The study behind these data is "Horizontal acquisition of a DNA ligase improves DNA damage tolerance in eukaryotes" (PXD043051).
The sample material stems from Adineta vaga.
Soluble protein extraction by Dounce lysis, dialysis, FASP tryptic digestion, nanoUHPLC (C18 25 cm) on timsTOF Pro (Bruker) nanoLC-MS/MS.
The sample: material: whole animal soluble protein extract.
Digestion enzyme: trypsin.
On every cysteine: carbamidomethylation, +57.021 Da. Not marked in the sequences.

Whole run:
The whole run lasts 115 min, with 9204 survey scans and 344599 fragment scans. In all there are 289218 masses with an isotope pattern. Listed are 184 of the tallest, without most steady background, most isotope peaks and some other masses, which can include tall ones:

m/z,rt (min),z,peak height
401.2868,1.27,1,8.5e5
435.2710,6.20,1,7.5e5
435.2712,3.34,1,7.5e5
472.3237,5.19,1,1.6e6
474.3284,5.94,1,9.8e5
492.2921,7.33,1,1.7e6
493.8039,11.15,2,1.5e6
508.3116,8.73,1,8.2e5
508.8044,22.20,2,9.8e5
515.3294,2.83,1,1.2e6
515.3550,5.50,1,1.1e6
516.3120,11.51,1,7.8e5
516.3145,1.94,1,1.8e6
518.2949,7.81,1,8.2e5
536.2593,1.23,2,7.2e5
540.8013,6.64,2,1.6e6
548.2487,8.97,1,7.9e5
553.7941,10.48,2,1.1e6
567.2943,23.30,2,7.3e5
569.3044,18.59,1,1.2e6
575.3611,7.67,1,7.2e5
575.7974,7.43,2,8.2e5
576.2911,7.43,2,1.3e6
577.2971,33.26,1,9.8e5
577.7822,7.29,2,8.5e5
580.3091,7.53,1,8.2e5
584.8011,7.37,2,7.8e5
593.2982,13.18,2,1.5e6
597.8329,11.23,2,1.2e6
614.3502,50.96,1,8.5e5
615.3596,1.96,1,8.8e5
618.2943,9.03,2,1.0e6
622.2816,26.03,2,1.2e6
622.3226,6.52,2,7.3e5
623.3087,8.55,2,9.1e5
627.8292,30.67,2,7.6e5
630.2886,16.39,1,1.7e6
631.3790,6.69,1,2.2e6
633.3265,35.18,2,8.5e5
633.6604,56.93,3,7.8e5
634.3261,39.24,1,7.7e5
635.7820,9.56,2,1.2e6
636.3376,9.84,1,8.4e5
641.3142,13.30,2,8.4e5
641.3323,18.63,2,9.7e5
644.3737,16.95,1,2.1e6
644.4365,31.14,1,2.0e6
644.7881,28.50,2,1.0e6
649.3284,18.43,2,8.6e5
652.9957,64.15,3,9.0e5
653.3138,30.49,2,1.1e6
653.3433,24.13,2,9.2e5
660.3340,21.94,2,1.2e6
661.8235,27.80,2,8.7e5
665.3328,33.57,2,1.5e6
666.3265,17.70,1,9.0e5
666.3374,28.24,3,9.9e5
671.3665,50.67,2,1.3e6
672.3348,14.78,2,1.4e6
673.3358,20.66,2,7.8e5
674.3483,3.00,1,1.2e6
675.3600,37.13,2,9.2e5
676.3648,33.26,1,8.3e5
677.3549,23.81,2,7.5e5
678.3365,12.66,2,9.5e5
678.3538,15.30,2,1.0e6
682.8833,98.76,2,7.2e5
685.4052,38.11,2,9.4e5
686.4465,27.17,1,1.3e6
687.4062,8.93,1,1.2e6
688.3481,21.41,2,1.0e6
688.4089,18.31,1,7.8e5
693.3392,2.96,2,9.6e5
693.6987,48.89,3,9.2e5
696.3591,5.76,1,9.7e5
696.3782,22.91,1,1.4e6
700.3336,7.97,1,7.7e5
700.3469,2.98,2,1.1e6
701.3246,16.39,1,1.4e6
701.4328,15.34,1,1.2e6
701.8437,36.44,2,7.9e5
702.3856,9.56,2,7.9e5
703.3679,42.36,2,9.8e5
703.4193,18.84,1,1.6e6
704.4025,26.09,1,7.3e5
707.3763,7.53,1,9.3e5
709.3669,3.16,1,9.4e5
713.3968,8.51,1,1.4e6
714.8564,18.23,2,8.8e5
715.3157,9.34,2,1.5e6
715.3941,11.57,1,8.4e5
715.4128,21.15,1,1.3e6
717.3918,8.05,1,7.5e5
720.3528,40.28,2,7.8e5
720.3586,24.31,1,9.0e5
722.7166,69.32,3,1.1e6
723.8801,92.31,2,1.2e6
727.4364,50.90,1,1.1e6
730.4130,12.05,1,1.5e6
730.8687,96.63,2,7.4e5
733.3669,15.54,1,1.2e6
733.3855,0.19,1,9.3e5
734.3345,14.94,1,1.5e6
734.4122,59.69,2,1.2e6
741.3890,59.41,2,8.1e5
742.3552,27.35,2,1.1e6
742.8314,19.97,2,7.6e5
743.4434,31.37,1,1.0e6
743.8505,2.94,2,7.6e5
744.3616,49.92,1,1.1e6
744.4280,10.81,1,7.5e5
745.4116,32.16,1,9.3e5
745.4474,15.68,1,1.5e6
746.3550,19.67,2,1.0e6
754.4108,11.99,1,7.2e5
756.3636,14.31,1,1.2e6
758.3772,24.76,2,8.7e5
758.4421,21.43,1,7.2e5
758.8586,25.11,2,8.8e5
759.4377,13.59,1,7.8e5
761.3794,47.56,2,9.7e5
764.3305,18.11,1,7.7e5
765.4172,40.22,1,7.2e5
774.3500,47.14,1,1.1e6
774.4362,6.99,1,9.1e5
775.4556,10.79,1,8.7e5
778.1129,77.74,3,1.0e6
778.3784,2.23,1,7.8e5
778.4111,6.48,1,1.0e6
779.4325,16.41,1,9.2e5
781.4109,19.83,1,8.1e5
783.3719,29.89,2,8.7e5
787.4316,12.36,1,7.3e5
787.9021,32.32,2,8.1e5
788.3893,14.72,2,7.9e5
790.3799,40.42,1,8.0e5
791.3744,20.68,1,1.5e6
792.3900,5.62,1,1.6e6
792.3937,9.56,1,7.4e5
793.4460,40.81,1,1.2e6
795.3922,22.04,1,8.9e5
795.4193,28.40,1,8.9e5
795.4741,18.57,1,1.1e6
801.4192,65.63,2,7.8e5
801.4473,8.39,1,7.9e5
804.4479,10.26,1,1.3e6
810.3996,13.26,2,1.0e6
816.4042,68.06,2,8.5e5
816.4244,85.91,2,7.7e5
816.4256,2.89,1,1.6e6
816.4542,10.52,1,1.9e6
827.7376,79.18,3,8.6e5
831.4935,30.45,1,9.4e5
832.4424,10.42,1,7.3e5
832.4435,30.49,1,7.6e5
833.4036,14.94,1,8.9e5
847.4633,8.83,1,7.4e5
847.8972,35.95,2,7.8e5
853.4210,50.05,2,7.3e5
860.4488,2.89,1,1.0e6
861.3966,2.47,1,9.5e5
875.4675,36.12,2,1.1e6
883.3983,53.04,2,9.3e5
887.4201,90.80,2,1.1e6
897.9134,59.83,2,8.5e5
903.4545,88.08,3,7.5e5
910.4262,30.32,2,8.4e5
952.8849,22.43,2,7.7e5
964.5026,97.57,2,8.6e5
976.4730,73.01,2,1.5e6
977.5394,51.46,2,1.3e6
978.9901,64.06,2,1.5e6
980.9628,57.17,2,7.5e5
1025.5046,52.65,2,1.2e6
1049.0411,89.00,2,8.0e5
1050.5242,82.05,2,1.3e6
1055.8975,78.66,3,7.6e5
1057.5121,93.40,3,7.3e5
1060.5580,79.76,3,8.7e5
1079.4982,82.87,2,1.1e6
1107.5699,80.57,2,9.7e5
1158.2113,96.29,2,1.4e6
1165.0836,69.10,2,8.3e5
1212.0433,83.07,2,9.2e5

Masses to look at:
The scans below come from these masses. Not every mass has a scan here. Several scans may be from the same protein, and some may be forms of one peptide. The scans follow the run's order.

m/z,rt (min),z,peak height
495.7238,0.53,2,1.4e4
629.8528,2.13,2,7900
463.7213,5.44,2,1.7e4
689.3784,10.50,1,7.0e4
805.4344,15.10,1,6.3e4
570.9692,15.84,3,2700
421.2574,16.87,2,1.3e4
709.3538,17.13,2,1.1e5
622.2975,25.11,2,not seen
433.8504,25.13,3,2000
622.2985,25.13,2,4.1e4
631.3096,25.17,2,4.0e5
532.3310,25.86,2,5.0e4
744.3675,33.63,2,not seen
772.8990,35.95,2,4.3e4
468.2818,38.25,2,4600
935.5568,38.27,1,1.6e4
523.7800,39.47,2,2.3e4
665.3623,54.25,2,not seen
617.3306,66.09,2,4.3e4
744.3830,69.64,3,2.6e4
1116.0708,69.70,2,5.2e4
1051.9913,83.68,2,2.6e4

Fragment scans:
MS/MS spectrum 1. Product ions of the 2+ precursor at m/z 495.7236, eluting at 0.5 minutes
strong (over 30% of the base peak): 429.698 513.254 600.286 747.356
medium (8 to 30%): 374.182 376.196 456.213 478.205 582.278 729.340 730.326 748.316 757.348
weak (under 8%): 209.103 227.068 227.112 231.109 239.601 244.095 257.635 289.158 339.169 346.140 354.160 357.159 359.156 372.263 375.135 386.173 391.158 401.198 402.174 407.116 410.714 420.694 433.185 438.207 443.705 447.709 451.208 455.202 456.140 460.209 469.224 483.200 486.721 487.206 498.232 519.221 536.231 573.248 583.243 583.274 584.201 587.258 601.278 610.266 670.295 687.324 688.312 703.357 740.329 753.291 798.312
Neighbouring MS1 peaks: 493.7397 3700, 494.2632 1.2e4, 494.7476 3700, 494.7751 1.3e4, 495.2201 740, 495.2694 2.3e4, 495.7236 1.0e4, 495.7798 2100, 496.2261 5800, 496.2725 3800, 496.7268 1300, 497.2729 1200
Best match: DQFSHSNR, 99%
Ions assigned:
| m/z | ion |
|---|---|
| 227.068 | b2-NH3 |
| 244.095 | b2 |
| 289.158 | y2 |
| 374.182 | y6++ |
| 376.196 | y3 |
| 391.158 | b3 |
| 429.698 | y7-NH3++ |
| 438.207 | y7++ |
| 486.721 | parent-H2O++ |
| 487.206 | parent-NH3++ |
| 513.254 | y4 |
| 582.278 | y5-H2O |
| 600.286 | y5 |
| 729.340 | y6-H2O |
| 730.326 | y6-NH3 |
| 747.356 | y6 |
| 798.312 | b7-H2O |

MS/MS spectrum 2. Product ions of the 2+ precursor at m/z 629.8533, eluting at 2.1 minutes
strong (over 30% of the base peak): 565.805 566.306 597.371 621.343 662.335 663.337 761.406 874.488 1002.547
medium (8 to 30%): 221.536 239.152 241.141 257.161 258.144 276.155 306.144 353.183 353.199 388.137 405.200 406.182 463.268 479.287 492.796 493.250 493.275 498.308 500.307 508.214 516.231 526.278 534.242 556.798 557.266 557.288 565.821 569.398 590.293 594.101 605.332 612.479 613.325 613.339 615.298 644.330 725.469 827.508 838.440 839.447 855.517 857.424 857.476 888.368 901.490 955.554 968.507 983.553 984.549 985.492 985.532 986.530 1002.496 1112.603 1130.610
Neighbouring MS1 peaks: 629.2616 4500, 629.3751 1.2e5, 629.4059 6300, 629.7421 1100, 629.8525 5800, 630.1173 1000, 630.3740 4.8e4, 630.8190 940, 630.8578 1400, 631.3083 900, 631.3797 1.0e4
Best match: KQQLIKDEEK, 99%
Ions assigned:
| m/z | ion |
|---|---|
| 239.152 | b2-H2O |
| 257.161 | b2 |
| 258.144 | y2-H2O |
| 276.155 | y2 |
| 405.200 | y3 |
| 498.308 | b4 |
| 556.798 | b9++ |
| 557.288 | y9-NH3++ |
| 565.805 | y9++ |
| 566.306 | y9++ isotope |
| 621.343 | parent-NH3++ |
| 761.406 | y6 |
| 857.476 | y7-NH3 |
| 874.488 | y7 |
| 955.554 | a8 |
| 983.553 | b8 |
| 984.549 | y8-H2O |
| 985.532 | y8-NH3 |
| 1002.547 | y8 |
| 1112.603 | b9 |
| 1130.610 | y9 |

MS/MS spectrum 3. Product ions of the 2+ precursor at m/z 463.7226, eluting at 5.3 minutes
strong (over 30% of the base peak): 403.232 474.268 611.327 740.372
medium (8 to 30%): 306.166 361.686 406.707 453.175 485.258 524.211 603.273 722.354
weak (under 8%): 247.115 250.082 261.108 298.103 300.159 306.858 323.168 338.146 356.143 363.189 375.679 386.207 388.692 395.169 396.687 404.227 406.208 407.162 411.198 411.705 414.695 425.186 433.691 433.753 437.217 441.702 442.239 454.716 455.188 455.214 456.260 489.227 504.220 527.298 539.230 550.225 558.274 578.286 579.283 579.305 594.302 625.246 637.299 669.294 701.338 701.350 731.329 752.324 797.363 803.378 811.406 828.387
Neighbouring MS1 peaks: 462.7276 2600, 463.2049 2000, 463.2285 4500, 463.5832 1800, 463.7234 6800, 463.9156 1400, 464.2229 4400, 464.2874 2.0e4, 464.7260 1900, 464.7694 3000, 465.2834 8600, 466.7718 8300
Best match: DAEHAIDR, 99%
Ions assigned:
| m/z | ion |
|---|---|
| 298.103 | b3-H2O |
| 300.159 | internal AID |
| 306.166 | y5++ |
| 338.146 | internal AEH |
| 361.686 | y6-H2O++ |
| 386.207 | y3-NH3 |
| 403.232 | y3 |
| 406.208 | y7++ |
| 437.217 | internal HAID |
| 453.175 | b4 |
| 454.716 | parent-H2O++ |
| 455.214 | parent-NH3++ |
| 456.260 | y4-H2O |
| 474.268 | y4 |
| 524.211 | b5 |
| 594.302 | y5-NH3 |
| 611.327 | y5 |
| 637.299 | b6 |
| 722.354 | y6-H2O |
| 740.372 | y6 |
| 752.324 | b7 |
| 811.406 | y7 |

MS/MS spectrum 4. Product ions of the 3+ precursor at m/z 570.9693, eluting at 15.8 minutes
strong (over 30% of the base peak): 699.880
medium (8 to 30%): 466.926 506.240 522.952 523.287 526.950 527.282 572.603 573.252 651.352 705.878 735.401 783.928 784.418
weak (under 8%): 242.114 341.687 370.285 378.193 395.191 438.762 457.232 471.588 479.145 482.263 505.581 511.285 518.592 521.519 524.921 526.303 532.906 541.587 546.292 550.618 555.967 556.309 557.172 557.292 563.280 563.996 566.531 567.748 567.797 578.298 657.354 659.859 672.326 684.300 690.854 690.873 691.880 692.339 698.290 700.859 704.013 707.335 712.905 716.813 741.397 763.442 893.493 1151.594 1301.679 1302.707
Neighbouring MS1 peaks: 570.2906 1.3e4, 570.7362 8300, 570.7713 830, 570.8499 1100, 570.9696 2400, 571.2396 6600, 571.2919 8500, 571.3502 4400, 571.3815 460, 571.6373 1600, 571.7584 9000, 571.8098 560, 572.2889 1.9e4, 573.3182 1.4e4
Best match: no reliable match

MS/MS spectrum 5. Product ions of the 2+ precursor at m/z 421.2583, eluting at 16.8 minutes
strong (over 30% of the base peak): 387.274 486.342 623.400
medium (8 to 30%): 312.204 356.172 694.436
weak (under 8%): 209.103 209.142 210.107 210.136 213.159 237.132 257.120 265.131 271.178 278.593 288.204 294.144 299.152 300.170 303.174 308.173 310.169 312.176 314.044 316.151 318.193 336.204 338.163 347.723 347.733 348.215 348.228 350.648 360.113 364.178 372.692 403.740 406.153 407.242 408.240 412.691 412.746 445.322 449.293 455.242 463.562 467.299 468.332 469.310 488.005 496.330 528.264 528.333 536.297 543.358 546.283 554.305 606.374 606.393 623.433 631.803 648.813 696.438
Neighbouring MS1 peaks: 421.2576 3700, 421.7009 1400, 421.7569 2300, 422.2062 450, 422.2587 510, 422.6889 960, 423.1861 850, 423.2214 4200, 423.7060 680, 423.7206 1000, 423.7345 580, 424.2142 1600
Best match: FAHVVIR, 50% or FAHVVLR, 50%
Ions assigned for the first candidate:
| m/z | ion |
|---|---|
| 209.103 | internal AH |
| 213.159 | internal VI |
| 271.178 | y2-NH3 |
| 288.204 | y2 |
| 308.173 | internal AHV |
| 312.204 | y5++ |
| 336.204 | internal HVV |
| 338.163 | b3-H2O |
| 347.723 | y6++ |
| 356.172 | b3 |
| 387.274 | y3 |
| 407.242 | internal AHVV |
| 412.746 | parent-NH3++ |
| 455.242 | b4 |
| 468.332 | y4-H2O |
| 469.310 | y4-NH3 |
| 486.342 | y4 |
| 536.297 | b5-H2O |
| 554.305 | b5 |
| 606.374 | y5-NH3 |
| 623.400 | y5 |
| 694.436 | y6 |

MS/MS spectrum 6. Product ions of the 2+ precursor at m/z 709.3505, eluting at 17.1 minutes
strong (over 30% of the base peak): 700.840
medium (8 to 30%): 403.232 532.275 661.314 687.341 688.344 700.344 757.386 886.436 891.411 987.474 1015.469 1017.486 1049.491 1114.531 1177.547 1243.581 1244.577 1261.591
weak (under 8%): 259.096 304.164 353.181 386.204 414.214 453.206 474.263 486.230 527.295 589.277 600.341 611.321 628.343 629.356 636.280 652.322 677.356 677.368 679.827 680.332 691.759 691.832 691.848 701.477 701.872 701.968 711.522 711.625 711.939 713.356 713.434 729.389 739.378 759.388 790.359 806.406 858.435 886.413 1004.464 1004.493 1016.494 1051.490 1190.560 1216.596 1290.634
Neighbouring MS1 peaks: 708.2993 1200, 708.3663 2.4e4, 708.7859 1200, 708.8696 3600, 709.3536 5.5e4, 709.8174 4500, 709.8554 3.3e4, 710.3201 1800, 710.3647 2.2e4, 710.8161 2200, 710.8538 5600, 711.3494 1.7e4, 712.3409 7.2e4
Best match: RAGELTEEEVER, 99%
Ions assigned:
| m/z | ion |
|---|---|
| 304.164 | y2 |
| 386.204 | y3-NH3 |
| 403.232 | y3 |
| 414.214 | b4 |
| 527.295 | b5 |
| 532.275 | y4 |
| 611.321 | b6-NH3 |
| 628.343 | b6 |
| 661.314 | y5 |
| 700.344 | parent-H2O++ |
| 700.840 | parent-NH3++ |
| 729.389 | a7 |
| 739.378 | b7-H2O |
| 757.386 | b7 |
| 790.359 | y6 |
| 858.435 | a8 |
| 886.436 | b8 |
| 891.411 | y7 |
| 987.474 | y8-NH3 |
| 1004.493 | y8 |
| 1015.469 | b9 |
| 1114.531 | b10 |
| 1190.560 | y10 |
| 1243.581 | b11 |
| 1244.577 | y11-NH3 |
| 1261.591 | y11 |

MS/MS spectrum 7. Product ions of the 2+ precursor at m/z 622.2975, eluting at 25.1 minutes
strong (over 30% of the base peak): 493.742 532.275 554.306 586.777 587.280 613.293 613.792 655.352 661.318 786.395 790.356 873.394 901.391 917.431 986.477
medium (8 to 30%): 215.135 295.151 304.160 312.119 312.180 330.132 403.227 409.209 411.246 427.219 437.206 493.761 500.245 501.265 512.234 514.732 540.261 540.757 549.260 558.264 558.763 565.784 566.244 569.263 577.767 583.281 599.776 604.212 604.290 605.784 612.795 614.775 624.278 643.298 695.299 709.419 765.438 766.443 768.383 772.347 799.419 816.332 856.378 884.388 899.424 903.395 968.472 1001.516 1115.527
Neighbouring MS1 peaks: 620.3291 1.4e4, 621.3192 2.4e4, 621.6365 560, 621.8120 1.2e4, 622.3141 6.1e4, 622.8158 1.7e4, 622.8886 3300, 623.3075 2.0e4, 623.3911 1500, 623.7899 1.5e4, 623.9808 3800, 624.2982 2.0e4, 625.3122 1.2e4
Relative to scan 6, this peptide measures about 174.11 Da lighter. The peaks in common include scan 6's y2, y3, y4, y5 and y6. Shifted by that mass: that scan's b7 to 583.281 (b6 here).
Best match: AGELT[Dehydrated]EEEVER, 85% or anything else, 15%
Ions assigned:
| m/z | ion |
|---|---|
| 304.160 | y2 |
| 403.227 | y3 |
| 437.206 | y7++ |
| 493.742 | y8++ |
| 532.275 | y4 |
| 549.260 | y9-H2O++ |
| 558.264 | y9++ |
| 558.763 | y9++ isotope |
| 577.767 | y10-H2O++ |
| 583.281 | b6 |
| 586.777 | y10++ |
| 587.280 | y10++ isotope |
| 613.293 | parent-H2O++ |
| 613.792 | parent-NH3++ |
| 643.298 | y5-H2O |
| 661.318 | y5 |
| 772.347 | y6-H2O |
| 790.356 | y6 |
| 856.378 | y7-NH3 |
| 873.394 | y7 |
| 968.472 | y8-H2O |
| 986.477 | y8 |
| 1115.527 | y9 |

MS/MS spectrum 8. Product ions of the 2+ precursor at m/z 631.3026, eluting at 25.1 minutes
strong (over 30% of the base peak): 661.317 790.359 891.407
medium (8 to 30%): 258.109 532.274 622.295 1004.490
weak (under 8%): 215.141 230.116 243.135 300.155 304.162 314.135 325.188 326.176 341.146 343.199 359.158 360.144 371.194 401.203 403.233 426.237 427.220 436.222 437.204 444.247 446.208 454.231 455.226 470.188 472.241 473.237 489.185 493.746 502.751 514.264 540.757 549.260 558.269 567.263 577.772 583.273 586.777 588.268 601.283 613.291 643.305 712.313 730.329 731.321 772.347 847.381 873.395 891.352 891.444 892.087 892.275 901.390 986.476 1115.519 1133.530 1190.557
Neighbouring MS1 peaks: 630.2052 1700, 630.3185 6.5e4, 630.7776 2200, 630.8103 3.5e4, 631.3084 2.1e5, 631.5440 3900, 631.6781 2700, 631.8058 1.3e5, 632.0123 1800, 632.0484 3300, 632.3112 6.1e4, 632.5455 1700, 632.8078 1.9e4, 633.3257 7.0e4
Against scan 7, the neutral mass is about 18.01 Da heavier. Shared peaks include that scan's y2, y3, y4, y5 and y6. Shifted by that mass, divided by the ion's charge: that scan's b6 to 601.283, y7 to 891.407, y7++ to 446.208, y8 to 1004.490, y8++ to 502.751.
Best match: AGELTEEEVER, 99%
Ions assigned:
| m/z | ion |
|---|---|
| 215.141 | internal LT |
| 230.116 | a3 |
| 243.135 | internal EL |
| 258.109 | b3 |
| 300.155 | internal GEL |
| 304.162 | y2 |
| 343.199 | a4 |
| 371.194 | b4 |
| 401.203 | internal GELT |
| 403.233 | y3 |
| 437.204 | y7-H2O++ |
| 444.247 | a5 |
| 446.208 | y7++ |
| 454.231 | b5-H2O |
| 472.241 | b5 |
| 489.185 | internal TEEE |
| 493.746 | y8-H2O++ |
| 502.751 | y8++ |
| 514.264 | y4-H2O |
| 532.274 | y4 |
| 558.269 | y9-H2O++ |
| 583.273 | b6-H2O |
| 586.777 | y10-H2O++ |
| 601.283 | b6 |
| 622.295 | parent-H2O++ |
| 643.305 | y5-H2O |
| 661.317 | y5 |
| 712.313 | b7-H2O |
| 730.329 | b7 |
| 772.347 | y6-H2O |
| 790.359 | y6 |
| 873.395 | y7-H2O |
| 891.407 | y7 |
| 986.476 | y8-H2O |
| 1004.490 | y8 |
| 1115.519 | y9-H2O |
| 1133.530 | y9 |
| 1190.557 | y10 |

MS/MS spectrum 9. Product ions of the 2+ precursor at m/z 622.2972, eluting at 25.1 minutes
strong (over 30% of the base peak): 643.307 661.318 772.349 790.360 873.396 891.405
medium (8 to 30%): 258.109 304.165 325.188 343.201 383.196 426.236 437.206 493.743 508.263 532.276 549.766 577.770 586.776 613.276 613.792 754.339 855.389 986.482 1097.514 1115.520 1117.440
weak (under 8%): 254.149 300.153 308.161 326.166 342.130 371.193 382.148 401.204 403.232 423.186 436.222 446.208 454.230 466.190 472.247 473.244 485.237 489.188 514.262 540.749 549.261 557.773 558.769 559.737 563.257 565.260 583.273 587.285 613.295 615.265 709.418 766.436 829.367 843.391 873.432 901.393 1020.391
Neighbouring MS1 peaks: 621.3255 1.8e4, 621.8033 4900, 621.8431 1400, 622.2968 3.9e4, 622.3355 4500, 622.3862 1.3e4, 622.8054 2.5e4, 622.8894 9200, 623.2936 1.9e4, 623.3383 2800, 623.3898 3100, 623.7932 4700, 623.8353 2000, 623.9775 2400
Best match: AGELT[Dehydrated]EEEVER, 45% or AGELTE[Dehydrated]EEVER, 40% or anything else, 15%
Ions assigned for the first candidate:
| m/z | ion |
|---|---|
| 258.109 | b3 |
| 300.153 | internal GEL |
| 304.165 | y2 |
| 342.130 | internal T[Dehydrated]EE |
| 343.201 | a4 |
| 371.193 | b4 |
| 383.196 | internal GELT[Dehydrated] |
| 403.232 | y3 |
| 426.236 | a5 |
| 436.222 | b5-H2O |
| 437.206 | y7++ |
| 454.230 | b5 |
| 493.743 | y8++ |
| 514.262 | y4-H2O |
| 532.276 | y4 |
| 549.261 | y9-H2O++ |
| 565.260 | b6-H2O |
| 577.770 | y10-H2O++ |
| 583.273 | b6 |
| 586.776 | y10++ |
| 613.295 | parent-H2O++ |
| 643.307 | y5-H2O |
| 661.318 | y5 |
| 772.349 | y6-H2O |
| 790.360 | y6 |
| 855.389 | y7-H2O |
| 873.396 | y7 |
| 986.482 | y8 |
| 1097.514 | y9-H2O |
| 1115.520 | y9 |

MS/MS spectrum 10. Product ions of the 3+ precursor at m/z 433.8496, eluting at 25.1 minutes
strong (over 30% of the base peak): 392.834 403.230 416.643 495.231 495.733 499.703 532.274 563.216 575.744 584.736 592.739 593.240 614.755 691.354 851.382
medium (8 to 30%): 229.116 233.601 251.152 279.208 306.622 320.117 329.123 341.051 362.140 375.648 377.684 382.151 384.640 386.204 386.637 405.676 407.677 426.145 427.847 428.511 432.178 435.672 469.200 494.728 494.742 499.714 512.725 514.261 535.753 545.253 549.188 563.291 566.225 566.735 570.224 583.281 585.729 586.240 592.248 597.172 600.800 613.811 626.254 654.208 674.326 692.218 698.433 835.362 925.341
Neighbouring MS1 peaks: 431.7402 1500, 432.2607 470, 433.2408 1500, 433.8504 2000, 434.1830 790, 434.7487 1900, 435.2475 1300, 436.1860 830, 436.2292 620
Best match: AGELTEEEVER, carrying a calcium ion in place of two protons (+37.947 Da) at an undetermined site, 40% or anything else, 60%
Ions assigned:
| m/z | ion |
|---|---|
| 386.204 | y3-NH3 |
| 403.230 | y3 |
| 427.847 | parent-H2O+++ |
| 512.725 | y8-H2O++ |
| 514.261 | y4-H2O |
| 532.274 | y4 |
| 586.240 | y9++ |
| 614.755 | y10++ |

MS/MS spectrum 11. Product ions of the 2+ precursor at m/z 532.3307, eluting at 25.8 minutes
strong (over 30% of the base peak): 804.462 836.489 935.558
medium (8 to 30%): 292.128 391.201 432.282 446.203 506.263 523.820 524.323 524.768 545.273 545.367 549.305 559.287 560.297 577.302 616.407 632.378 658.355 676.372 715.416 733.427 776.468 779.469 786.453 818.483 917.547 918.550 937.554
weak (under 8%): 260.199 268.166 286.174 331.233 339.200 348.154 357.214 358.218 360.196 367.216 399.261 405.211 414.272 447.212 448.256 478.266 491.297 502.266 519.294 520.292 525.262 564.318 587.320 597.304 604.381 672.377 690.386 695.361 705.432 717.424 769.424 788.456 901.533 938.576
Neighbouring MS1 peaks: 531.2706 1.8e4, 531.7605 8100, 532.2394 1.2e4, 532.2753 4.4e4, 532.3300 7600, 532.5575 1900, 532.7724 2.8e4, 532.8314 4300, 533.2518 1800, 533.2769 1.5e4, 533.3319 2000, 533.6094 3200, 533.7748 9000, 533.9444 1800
Best match: KVGYALTAIK, 99%
Ions assigned:
| m/z | ion |
|---|---|
| 260.199 | y2 |
| 268.166 | b3-NH3 |
| 286.174 | internal ALT |
| 292.128 | internal GYA |
| 331.233 | y3 |
| 357.214 | internal ALTA |
| 367.216 | b7++ |
| 391.201 | internal VGYA |
| 399.261 | internal LTAI |
| 405.211 | internal GYAL |
| 414.272 | y4-H2O |
| 432.282 | y4 |
| 448.256 | b4 |
| 491.297 | a5 |
| 502.266 | b5-NH3 |
| 519.294 | b5 |
| 523.820 | parent-NH3++ |
| 524.323 | parent-NH3++ isotope |
| 545.367 | y5 |
| 604.381 | a6 |
| 616.407 | y6 |
| 632.378 | b6 |
| 705.432 | a7 |
| 715.416 | b7-H2O |
| 733.427 | b7 |
| 776.468 | a8 |
| 779.469 | y7 |
| 786.453 | b8-H2O |
| 804.462 | b8 |
| 818.483 | y8-H2O |
| 836.489 | y8 |
| 917.547 | b9 |
| 918.550 | b9 isotope |
| 935.558 | y9 |

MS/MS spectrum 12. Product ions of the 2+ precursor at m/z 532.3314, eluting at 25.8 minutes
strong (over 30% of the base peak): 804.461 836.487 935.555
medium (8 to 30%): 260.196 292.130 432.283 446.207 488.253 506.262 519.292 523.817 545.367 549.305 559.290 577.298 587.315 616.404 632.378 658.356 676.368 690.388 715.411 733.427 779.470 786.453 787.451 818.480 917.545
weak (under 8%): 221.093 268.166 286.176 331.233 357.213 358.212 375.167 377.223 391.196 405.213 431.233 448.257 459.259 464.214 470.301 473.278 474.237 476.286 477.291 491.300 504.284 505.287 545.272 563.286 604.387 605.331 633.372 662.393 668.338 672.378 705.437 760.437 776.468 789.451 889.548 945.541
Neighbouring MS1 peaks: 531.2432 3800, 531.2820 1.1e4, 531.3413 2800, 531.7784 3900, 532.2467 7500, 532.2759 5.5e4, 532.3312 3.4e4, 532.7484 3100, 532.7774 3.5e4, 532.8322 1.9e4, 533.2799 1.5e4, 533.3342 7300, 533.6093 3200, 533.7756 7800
Same precursor as scan 11 and at about the same time. Recurring here: scan 11's y2, y3, y4, y5, y6, y7, y8 and y9.
Best match: KVGYALTAIK, 99%
Ions assigned:
| m/z | ion |
|---|---|
| 221.093 | internal GY |
| 260.196 | y2 |
| 268.166 | b3-NH3 |
| 286.176 | internal ALT |
| 292.130 | internal GYA |
| 331.233 | y3 |
| 357.213 | internal ALTA |
| 358.212 | b7-H2O++ |
| 391.196 | internal VGYA |
| 405.213 | internal GYAL |
| 431.233 | b4-NH3 |
| 432.283 | y4 |
| 448.257 | b4 |
| 491.300 | a5 |
| 519.292 | b5 |
| 523.817 | parent-NH3++ |
| 545.367 | y5 |
| 616.404 | y6 |
| 632.378 | b6 |
| 715.411 | b7-H2O |
| 733.427 | b7 |
| 776.468 | a8 |
| 779.470 | y7 |
| 786.453 | b8-H2O |
| 804.461 | b8 |
| 818.480 | y8-H2O |
| 836.487 | y8 |
| 889.548 | a9 |
| 917.545 | b9 |
| 935.555 | y9 |

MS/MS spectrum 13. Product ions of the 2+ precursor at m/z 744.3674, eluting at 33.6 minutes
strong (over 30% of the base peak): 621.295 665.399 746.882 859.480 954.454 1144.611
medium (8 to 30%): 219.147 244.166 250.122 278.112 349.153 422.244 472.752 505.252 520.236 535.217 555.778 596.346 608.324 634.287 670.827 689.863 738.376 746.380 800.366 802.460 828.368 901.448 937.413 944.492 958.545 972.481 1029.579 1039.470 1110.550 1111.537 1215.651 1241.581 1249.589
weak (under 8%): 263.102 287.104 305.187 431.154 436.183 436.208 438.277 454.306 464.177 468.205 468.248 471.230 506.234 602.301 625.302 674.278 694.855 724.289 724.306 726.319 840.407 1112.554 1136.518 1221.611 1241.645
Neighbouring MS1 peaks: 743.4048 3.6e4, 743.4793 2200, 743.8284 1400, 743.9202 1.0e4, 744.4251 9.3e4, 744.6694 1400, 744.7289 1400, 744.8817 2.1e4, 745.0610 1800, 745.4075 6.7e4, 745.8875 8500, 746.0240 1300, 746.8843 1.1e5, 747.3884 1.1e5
Best match: unknown

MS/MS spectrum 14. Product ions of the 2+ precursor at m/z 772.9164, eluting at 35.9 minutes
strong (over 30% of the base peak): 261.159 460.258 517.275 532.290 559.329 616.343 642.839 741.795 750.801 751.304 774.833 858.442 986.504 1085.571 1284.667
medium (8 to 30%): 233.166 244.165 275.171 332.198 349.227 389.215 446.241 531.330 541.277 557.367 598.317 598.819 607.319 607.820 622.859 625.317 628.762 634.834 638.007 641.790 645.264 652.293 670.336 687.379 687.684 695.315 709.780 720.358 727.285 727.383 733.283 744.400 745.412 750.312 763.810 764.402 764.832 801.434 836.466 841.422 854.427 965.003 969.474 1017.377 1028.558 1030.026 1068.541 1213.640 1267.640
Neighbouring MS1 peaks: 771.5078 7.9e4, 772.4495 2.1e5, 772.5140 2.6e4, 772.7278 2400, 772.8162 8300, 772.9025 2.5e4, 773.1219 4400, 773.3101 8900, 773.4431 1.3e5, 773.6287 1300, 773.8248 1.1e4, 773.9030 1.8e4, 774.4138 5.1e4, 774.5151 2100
Best match: FIAQVQNQVQNAGK, 99%
Ions assigned:
| m/z | ion |
|---|---|
| 233.166 | a2 |
| 261.159 | b2 |
| 275.171 | y3 |
| 332.198 | b3 |
| 389.215 | y4 |
| 460.258 | b4 |
| 517.275 | y5 |
| 531.330 | a5 |
| 559.329 | b5 |
| 607.319 | y11++ |
| 607.820 | y11++ isotope |
| 616.343 | y6 |
| 642.839 | y12++ |
| 687.379 | b6 |
| 727.383 | y7-NH3 |
| 744.400 | y7 |
| 764.402 | parent-NH3++ |
| 801.434 | b7 |
| 841.422 | y8-NH3 |
| 858.442 | y8 |
| 969.474 | y9-NH3 |
| 986.504 | y9 |
| 1028.558 | b9 |
| 1068.541 | y10-NH3 |
| 1085.571 | y10 |
| 1213.640 | y11 |
| 1267.640 | y12-NH3 |
| 1284.667 | y12 |

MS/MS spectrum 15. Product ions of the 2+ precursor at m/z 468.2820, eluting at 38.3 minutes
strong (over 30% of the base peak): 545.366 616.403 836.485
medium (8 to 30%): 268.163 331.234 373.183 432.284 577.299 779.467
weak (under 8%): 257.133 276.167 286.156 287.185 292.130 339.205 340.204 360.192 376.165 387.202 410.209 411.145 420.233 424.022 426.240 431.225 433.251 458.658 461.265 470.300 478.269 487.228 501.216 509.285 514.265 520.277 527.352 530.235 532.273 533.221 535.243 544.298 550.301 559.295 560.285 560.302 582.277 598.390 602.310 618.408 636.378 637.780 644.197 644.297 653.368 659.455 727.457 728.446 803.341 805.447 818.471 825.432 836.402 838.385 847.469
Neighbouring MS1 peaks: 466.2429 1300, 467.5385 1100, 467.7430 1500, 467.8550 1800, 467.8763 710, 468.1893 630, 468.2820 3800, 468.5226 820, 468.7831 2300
Compared with scan 11, this peptide measures about 128.10 Da lighter. Recurring here: that scan's y3, y4, y5, y6, y7 and y8.
Best match: VGYALTAIK, 98%
Ions assigned:
| m/z | ion |
|---|---|
| 292.130 | internal GYA |
| 331.234 | y3 |
| 432.284 | y4 |
| 527.352 | y5-H2O |
| 545.366 | y5 |
| 598.390 | y6-H2O |
| 616.403 | y6 |
| 779.467 | y7 |
| 818.471 | y8-H2O |
| 836.485 | y8 |

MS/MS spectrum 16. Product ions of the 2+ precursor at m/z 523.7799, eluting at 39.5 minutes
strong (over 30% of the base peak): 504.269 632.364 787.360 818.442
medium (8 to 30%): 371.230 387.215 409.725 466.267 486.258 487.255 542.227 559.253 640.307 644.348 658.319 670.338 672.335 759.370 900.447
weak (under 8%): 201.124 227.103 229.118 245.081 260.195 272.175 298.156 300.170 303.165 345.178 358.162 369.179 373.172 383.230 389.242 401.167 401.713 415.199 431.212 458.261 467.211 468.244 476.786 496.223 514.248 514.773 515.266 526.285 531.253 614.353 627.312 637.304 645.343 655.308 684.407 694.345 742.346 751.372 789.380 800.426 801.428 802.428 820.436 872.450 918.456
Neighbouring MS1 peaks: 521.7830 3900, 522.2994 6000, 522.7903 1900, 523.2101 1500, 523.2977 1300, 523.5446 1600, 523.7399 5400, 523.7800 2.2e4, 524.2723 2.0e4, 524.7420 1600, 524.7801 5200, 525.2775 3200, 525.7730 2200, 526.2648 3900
Best match: DLWKDELK, 99%
Ions assigned:
| m/z | ion |
|---|---|
| 201.124 | a2 |
| 229.118 | b2 |
| 260.195 | y2 |
| 272.175 | internal LW-CO |
| 300.170 | internal LW |
| 358.162 | internal DEL |
| 371.230 | y3-H2O |
| 373.172 | internal KDE |
| 389.242 | y3 |
| 409.725 | y6++ |
| 415.199 | b3 |
| 466.267 | y7++ |
| 486.258 | y4-H2O |
| 504.269 | y4 |
| 514.773 | parent-H2O++ |
| 515.266 | parent-NH3++ |
| 559.253 | internal WKDE |
| 614.353 | y5-H2O |
| 632.364 | y5 |
| 640.307 | b5-H2O |
| 658.319 | b5 |
| 759.370 | a6 |
| 787.360 | b6 |
| 800.426 | y6-H2O |
| 801.428 | y6-NH3 |
| 818.442 | y6 |
| 872.450 | a7 |
| 900.447 | b7 |

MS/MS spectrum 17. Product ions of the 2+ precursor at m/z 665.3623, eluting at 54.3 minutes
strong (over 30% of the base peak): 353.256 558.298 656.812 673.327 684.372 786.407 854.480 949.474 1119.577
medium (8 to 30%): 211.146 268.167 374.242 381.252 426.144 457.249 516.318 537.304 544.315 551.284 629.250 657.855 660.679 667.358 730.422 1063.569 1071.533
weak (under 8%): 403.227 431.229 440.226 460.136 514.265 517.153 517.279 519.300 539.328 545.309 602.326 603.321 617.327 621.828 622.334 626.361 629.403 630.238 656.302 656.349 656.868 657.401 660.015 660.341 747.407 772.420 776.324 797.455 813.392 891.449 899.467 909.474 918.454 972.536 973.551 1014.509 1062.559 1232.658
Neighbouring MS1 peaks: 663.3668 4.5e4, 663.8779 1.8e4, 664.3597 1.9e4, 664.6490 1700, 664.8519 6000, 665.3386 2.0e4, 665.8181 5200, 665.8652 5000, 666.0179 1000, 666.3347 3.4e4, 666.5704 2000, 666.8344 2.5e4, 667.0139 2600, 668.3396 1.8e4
Best match: PLGIYLDTPQGR, 99%
Ions assigned:
| m/z | ion |
|---|---|
| 211.146 | b2 |
| 268.167 | b3 |
| 353.256 | a4 |
| 381.252 | b4 |
| 440.226 | y4-NH3 |
| 457.249 | y4 |
| 516.318 | a5 |
| 544.315 | b5 |
| 551.284 | y10-H2O++ |
| 558.298 | y5 |
| 629.403 | a6 |
| 656.302 | y6-NH3 |
| 656.349 | parent-H2O++ |
| 657.401 | b6 |
| 673.327 | y6 |
| 772.420 | b7 |
| 786.407 | y7 |
| 949.474 | y8 |
| 1062.559 | y9 |
| 1119.577 | y10 |
| 1232.658 | y11 |

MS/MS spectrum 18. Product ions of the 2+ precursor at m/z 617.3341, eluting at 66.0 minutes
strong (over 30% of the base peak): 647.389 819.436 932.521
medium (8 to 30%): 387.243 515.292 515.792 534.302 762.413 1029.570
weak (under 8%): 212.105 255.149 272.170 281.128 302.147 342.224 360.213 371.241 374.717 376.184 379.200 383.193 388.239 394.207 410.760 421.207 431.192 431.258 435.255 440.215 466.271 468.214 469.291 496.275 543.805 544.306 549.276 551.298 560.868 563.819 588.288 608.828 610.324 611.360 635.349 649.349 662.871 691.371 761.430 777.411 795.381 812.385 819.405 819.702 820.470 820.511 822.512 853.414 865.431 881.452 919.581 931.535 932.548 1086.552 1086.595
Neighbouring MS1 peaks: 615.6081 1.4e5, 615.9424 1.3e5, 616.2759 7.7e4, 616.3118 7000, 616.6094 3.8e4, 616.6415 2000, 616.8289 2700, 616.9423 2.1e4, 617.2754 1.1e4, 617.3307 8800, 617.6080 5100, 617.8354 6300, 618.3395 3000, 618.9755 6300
Best match: FGPIGDIYVPR, 99%
Ions assigned:
| m/z | ion |
|---|---|
| 255.149 | y2-NH3 |
| 272.170 | y2 |
| 302.147 | b3 |
| 371.241 | y3 |
| 383.193 | internal PIGD |
| 496.275 | internal PIGDI |
| 515.292 | y9++ |
| 515.792 | y9++ isotope |
| 534.302 | y4 |
| 543.805 | y10++ |
| 608.828 | parent-NH3++ |
| 647.389 | y5 |
| 762.413 | y6 |
| 819.436 | y7 |
| 932.521 | y8 |
| 1029.570 | y9 |
| 1086.595 | y10 |

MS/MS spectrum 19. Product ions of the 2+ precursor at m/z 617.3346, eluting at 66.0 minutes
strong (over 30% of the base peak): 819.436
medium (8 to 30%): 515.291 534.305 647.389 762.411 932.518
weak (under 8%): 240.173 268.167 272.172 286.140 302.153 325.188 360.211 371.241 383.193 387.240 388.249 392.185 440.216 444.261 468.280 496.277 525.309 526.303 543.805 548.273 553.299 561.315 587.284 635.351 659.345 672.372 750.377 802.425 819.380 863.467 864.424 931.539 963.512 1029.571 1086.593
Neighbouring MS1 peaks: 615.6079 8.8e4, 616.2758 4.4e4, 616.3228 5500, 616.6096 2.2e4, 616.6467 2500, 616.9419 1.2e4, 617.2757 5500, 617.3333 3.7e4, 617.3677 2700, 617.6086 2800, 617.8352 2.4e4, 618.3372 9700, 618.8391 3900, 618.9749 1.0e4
Same precursor as scan 18 and at about the same time. Recurring here: that scan's y5, y6, y7, y8, y9, y9++, y10 and y10++.
Best match: FGPIGDIYVPR, 99%
Ions assigned:
| m/z | ion |
|---|---|
| 268.167 | internal GPI |
| 272.172 | y2 |
| 286.140 | internal IGD |
| 302.153 | b3 |
| 325.188 | internal GPIG |
| 371.241 | y3 |
| 383.193 | internal PIGD |
| 392.185 | internal DIY |
| 496.277 | internal PIGDI |
| 515.291 | y9++ |
| 534.305 | y4 |
| 543.805 | y10++ |
| 587.284 | b6 |
| 647.389 | y5 |
| 659.345 | internal PIGDIY |
| 762.411 | y6 |
| 819.436 | y7 |
| 932.518 | y8 |
| 1029.571 | y9 |
| 1086.593 | y10 |

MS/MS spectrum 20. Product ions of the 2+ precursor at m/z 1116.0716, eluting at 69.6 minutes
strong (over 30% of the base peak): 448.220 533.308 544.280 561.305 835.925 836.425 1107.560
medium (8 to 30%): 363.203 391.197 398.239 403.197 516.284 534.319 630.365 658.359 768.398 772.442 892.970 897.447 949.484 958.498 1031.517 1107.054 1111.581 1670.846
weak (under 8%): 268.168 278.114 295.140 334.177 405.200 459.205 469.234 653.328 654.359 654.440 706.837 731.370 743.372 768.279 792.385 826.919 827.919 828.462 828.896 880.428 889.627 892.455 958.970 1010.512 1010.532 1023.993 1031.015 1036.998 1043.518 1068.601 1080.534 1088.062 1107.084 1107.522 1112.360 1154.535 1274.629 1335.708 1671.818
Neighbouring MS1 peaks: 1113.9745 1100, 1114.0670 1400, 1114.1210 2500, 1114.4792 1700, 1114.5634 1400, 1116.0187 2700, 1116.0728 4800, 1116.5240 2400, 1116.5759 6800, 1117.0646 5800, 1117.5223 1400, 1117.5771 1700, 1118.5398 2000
Best match: GLYNLPLGEYTIENHGAELK, 99%
Ions assigned:
| m/z | ion |
|---|---|
| 268.168 | internal PLG |
| 278.114 | internal YN |
| 334.177 | b3 |
| 391.197 | internal LYN |
| 448.220 | b4 |
| 533.308 | a5 |
| 544.280 | b5-NH3 |
| 561.305 | b5 |
| 630.365 | a6 |
| 654.359 | y6 |
| 658.359 | b6 |
| 768.398 | y7 |
| 826.919 | y15-H2O++ |
| 828.462 | b8 |
| 835.925 | y15++ |
| 880.428 | y8-NH3 |
| 892.455 | y16++ |
| 897.447 | y8 |
| 949.484 | y17++ |
| 1010.532 | y9 |
| 1031.015 | y18++ |
| 1107.054 | parent-H2O++ |
| 1107.560 | parent-NH3++ |
| 1111.581 | y10 |
| 1274.629 | y11 |
| 1670.846 | y15 |

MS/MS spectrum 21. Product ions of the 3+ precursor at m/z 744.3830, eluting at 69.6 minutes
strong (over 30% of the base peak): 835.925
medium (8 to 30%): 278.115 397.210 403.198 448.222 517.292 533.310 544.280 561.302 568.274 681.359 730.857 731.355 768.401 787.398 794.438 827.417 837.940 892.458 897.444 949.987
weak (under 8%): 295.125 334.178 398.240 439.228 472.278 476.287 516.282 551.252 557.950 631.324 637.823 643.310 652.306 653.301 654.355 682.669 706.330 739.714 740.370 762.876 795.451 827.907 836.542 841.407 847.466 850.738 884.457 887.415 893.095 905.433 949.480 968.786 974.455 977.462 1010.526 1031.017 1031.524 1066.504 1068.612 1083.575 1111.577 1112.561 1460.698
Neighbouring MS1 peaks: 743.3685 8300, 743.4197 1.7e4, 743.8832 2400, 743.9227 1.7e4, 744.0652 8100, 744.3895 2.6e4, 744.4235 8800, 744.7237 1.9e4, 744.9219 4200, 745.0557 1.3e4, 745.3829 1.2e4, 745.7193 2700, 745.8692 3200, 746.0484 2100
The same neutral mass as scan 20, in a different charge state and at about the same time. Recurring here: that scan's y7, y8, y9, y10, y15++, y16++, y17++ and y18++.
Best match: GLYNLPLGEYTIENHGAELK, 99%
Ions assigned:
| m/z | ion |
|---|---|
| 278.115 | internal YN |
| 334.178 | b3 |
| 397.210 | internal PLGE |
| 448.222 | b4 |
| 517.292 | y5 |
| 533.310 | a5 |
| 544.280 | b5-NH3 |
| 561.302 | b5 |
| 637.823 | y11++ |
| 654.355 | y6 |
| 730.857 | y13++ |
| 731.355 | y13++ isotope |
| 768.401 | y7 |
| 787.398 | y14++ |
| 827.417 | y15-NH3++ |
| 835.925 | y15++ |
| 892.458 | y16++ |
| 897.444 | y8 |
| 949.480 | y17++ |
| 949.987 | y17++ isotope |
| 977.462 | b18-H2O++ |
| 1010.526 | y9 |
| 1031.017 | y18++ |
| 1031.524 | y18++ isotope |
| 1111.577 | y10 |
| 1460.698 | y13 |

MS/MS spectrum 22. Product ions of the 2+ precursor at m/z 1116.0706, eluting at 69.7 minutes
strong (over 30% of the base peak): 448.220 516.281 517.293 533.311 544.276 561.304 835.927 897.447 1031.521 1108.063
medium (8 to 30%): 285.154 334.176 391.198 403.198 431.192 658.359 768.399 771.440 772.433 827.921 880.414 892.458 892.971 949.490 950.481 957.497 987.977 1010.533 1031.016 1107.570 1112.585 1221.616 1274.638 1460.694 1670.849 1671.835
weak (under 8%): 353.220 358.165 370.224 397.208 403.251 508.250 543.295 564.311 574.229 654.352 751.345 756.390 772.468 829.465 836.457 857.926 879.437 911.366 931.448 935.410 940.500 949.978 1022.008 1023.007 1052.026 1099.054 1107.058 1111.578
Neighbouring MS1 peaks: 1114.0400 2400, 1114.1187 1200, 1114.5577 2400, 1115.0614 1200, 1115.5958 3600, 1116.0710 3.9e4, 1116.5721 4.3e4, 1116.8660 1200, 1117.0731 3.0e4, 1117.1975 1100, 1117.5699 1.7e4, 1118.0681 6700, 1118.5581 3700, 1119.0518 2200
The same neutral mass as scan 21, at another charge and at about the same time. Shared peaks include scan 21's y8, y9, y10, y13, y15++, y16++, y17++ and y18++.
Best match: GLYNLPLGEYTIENHGAELK, 99%
Ions assigned:
| m/z | ion |
|---|---|
| 334.176 | b3 |
| 391.198 | internal LYN |
| 397.208 | internal PLGE |
| 431.192 | b4-NH3 |
| 448.220 | b4 |
| 517.293 | y5 |
| 533.311 | a5 |
| 543.295 | b5-H2O |
| 544.276 | b5-NH3 |
| 561.304 | b5 |
| 654.352 | y6 |
| 658.359 | b6 |
| 768.399 | y7 |
| 771.440 | b7 |
| 835.927 | y15++ |
| 857.926 | b15++ |
| 879.437 | y8-H2O |
| 880.414 | y8-NH3 |
| 892.458 | y16++ |
| 897.447 | y8 |
| 940.500 | y17-H2O++ |
| 949.490 | y17++ |
| 957.497 | b9 |
| 1010.533 | y9 |
| 1022.008 | y18-H2O++ |
| 1031.016 | y18++ |
| 1031.521 | y18++ isotope |
| 1107.058 | parent-H2O++ |
| 1107.570 | parent-NH3++ |
| 1108.063 | parent-NH3++ isotope |
| 1111.578 | y10 |
| 1221.616 | b11 |
| 1274.638 | y11 |
| 1460.694 | y13 |
| 1670.849 | y15 |

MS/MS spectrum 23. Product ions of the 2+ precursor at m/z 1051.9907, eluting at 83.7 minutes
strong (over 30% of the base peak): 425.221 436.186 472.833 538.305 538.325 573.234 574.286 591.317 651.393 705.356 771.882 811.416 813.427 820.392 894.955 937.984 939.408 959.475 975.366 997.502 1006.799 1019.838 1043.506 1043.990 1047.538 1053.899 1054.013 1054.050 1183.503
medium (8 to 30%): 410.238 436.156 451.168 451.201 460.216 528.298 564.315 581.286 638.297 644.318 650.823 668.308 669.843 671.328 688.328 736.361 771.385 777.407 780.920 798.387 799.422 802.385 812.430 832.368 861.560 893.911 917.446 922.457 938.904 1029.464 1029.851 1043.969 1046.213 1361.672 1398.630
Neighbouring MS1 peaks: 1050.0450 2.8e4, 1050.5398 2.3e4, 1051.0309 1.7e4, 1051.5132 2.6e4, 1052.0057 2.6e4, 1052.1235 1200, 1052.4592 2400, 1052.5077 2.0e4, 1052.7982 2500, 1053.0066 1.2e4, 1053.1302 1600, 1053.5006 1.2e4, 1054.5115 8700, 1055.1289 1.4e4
Best match: IINSYNDDGNWCIIFMK, 99%
Ions assigned:
| m/z | ion |
|---|---|
| 410.238 | b4-H2O |
| 425.221 | y3 |
| 538.305 | y4 |
| 574.286 | b5-NH3 |
| 591.317 | b5 |
| 651.393 | y5 |
| 688.328 | b6-NH3 |
| 705.356 | b6 |
| 802.385 | b7-H2O |
| 811.416 | y6 |
| 820.392 | b7 |
| 938.904 | y15++ |
| 939.408 | y15++ isotope |
| 997.502 | y7 |
| 1398.630 | y11 |

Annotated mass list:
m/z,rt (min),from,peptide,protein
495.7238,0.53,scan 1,DQFSHSNR,Serine/arginine-rich splicing factor 2 (A0A815GXS7)
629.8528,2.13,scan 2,KQQLIKDEEK,C3H1-type domain-containing protein (A0A813PBB6)
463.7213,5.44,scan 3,DAEHAIDR,Serine/arginine-rich splicing factor 2 (A0A815GXS7)
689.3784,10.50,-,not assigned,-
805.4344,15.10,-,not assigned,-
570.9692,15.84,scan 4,not assigned,-
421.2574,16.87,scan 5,FAHVVIR (I or L uncertain),Small ribosomal subunit protein uS13 (A0A813W5E2)
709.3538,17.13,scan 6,RAGELTEEEVER,Small ribosomal subunit protein uS13 (A0A813W5E2)
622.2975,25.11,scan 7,AGELT[Dehydrated]EEEVER,Small ribosomal subunit protein uS13 (A0A813W5E2)
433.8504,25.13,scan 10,"AGELTEEEVER and a calcium ion in place of two protons (+37.947 Da), position not fixed by the fragments (only a guess)","Small ribosomal subunit protein uS13 (A0A813W5E2), if the peptide is right"
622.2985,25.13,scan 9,AGELT[Dehydrated]EEEVER (site uncertain),Small ribosomal subunit protein uS13 (A0A813W5E2)
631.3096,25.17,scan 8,AGELTEEEVER,Small ribosomal subunit protein uS13 (A0A813W5E2)
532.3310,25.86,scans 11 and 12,KVGYALTAIK,Small ribosomal subunit protein uS13 (A0A813W5E2)
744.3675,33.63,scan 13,not assigned,-
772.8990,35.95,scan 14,FIAQVQNQVQNAGK,C3H1-type domain-containing protein (A0A813PBB6)
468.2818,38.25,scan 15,VGYALTAIK,Small ribosomal subunit protein uS13 (A0A813W5E2)
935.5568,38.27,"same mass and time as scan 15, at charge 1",VGYALTAIK,Small ribosomal subunit protein uS13 (A0A813W5E2)
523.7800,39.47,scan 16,DLWKDELK,Uncharacterized protein (A0A814V8F8)
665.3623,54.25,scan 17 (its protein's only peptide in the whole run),PLGIYLDTPQGR,Uncharacterized protein (A0A814LKI6) (rests on one peptide)
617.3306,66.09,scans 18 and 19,FGPIGDIYVPR,Serine/arginine-rich splicing factor 2 (A0A815GXS7)
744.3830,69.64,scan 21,GLYNLPLGEYTIENHGAELK,Uncharacterized protein (A0A814V8F8)
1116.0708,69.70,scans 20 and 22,GLYNLPLGEYTIENHGAELK,Uncharacterized protein (A0A814V8F8)
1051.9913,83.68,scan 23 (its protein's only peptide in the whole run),IINSYNDDGNWCIIFMK,Methyltransferase type 11 domain-containing protein (A0A813S0V8) (rests on one peptide)

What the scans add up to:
- Scans 1, 3, 18 and 19: 3 peptides of Serine/arginine-rich splicing factor 2 (XAT740_LOCUS31156, A0A815GXS7, Adineta ricciae). These scans cover residues 13-31 and 43-50 of its 146 residues.
- Scans 2 and 14: 2 peptides of C3H1-type domain-containing protein (BJG266_LOCUS2520, A0A813PBB6, Adineta steineri). These scans cover residues 38-51 and 265-274 of its 463 residues.
- Scans 5, 6, 7, 8, 9, 11, 12 and 15: 5 peptides of Small ribosomal subunit protein uS13 (EDS130_LOCUS7270, A0A813W5E2, Adineta ricciae). These scans cover residues 27-36, 42-48 and 57-68 of its 468 residues. Scan 10 may belong here too.
- Scans 16, 20, 21 and 22: 2 peptides of Uncharacterized protein (EDS130_LOCUS24580, A0A814V8F8, Adineta ricciae). These scans cover residues 12-19 and 39-58 of its 119 residues.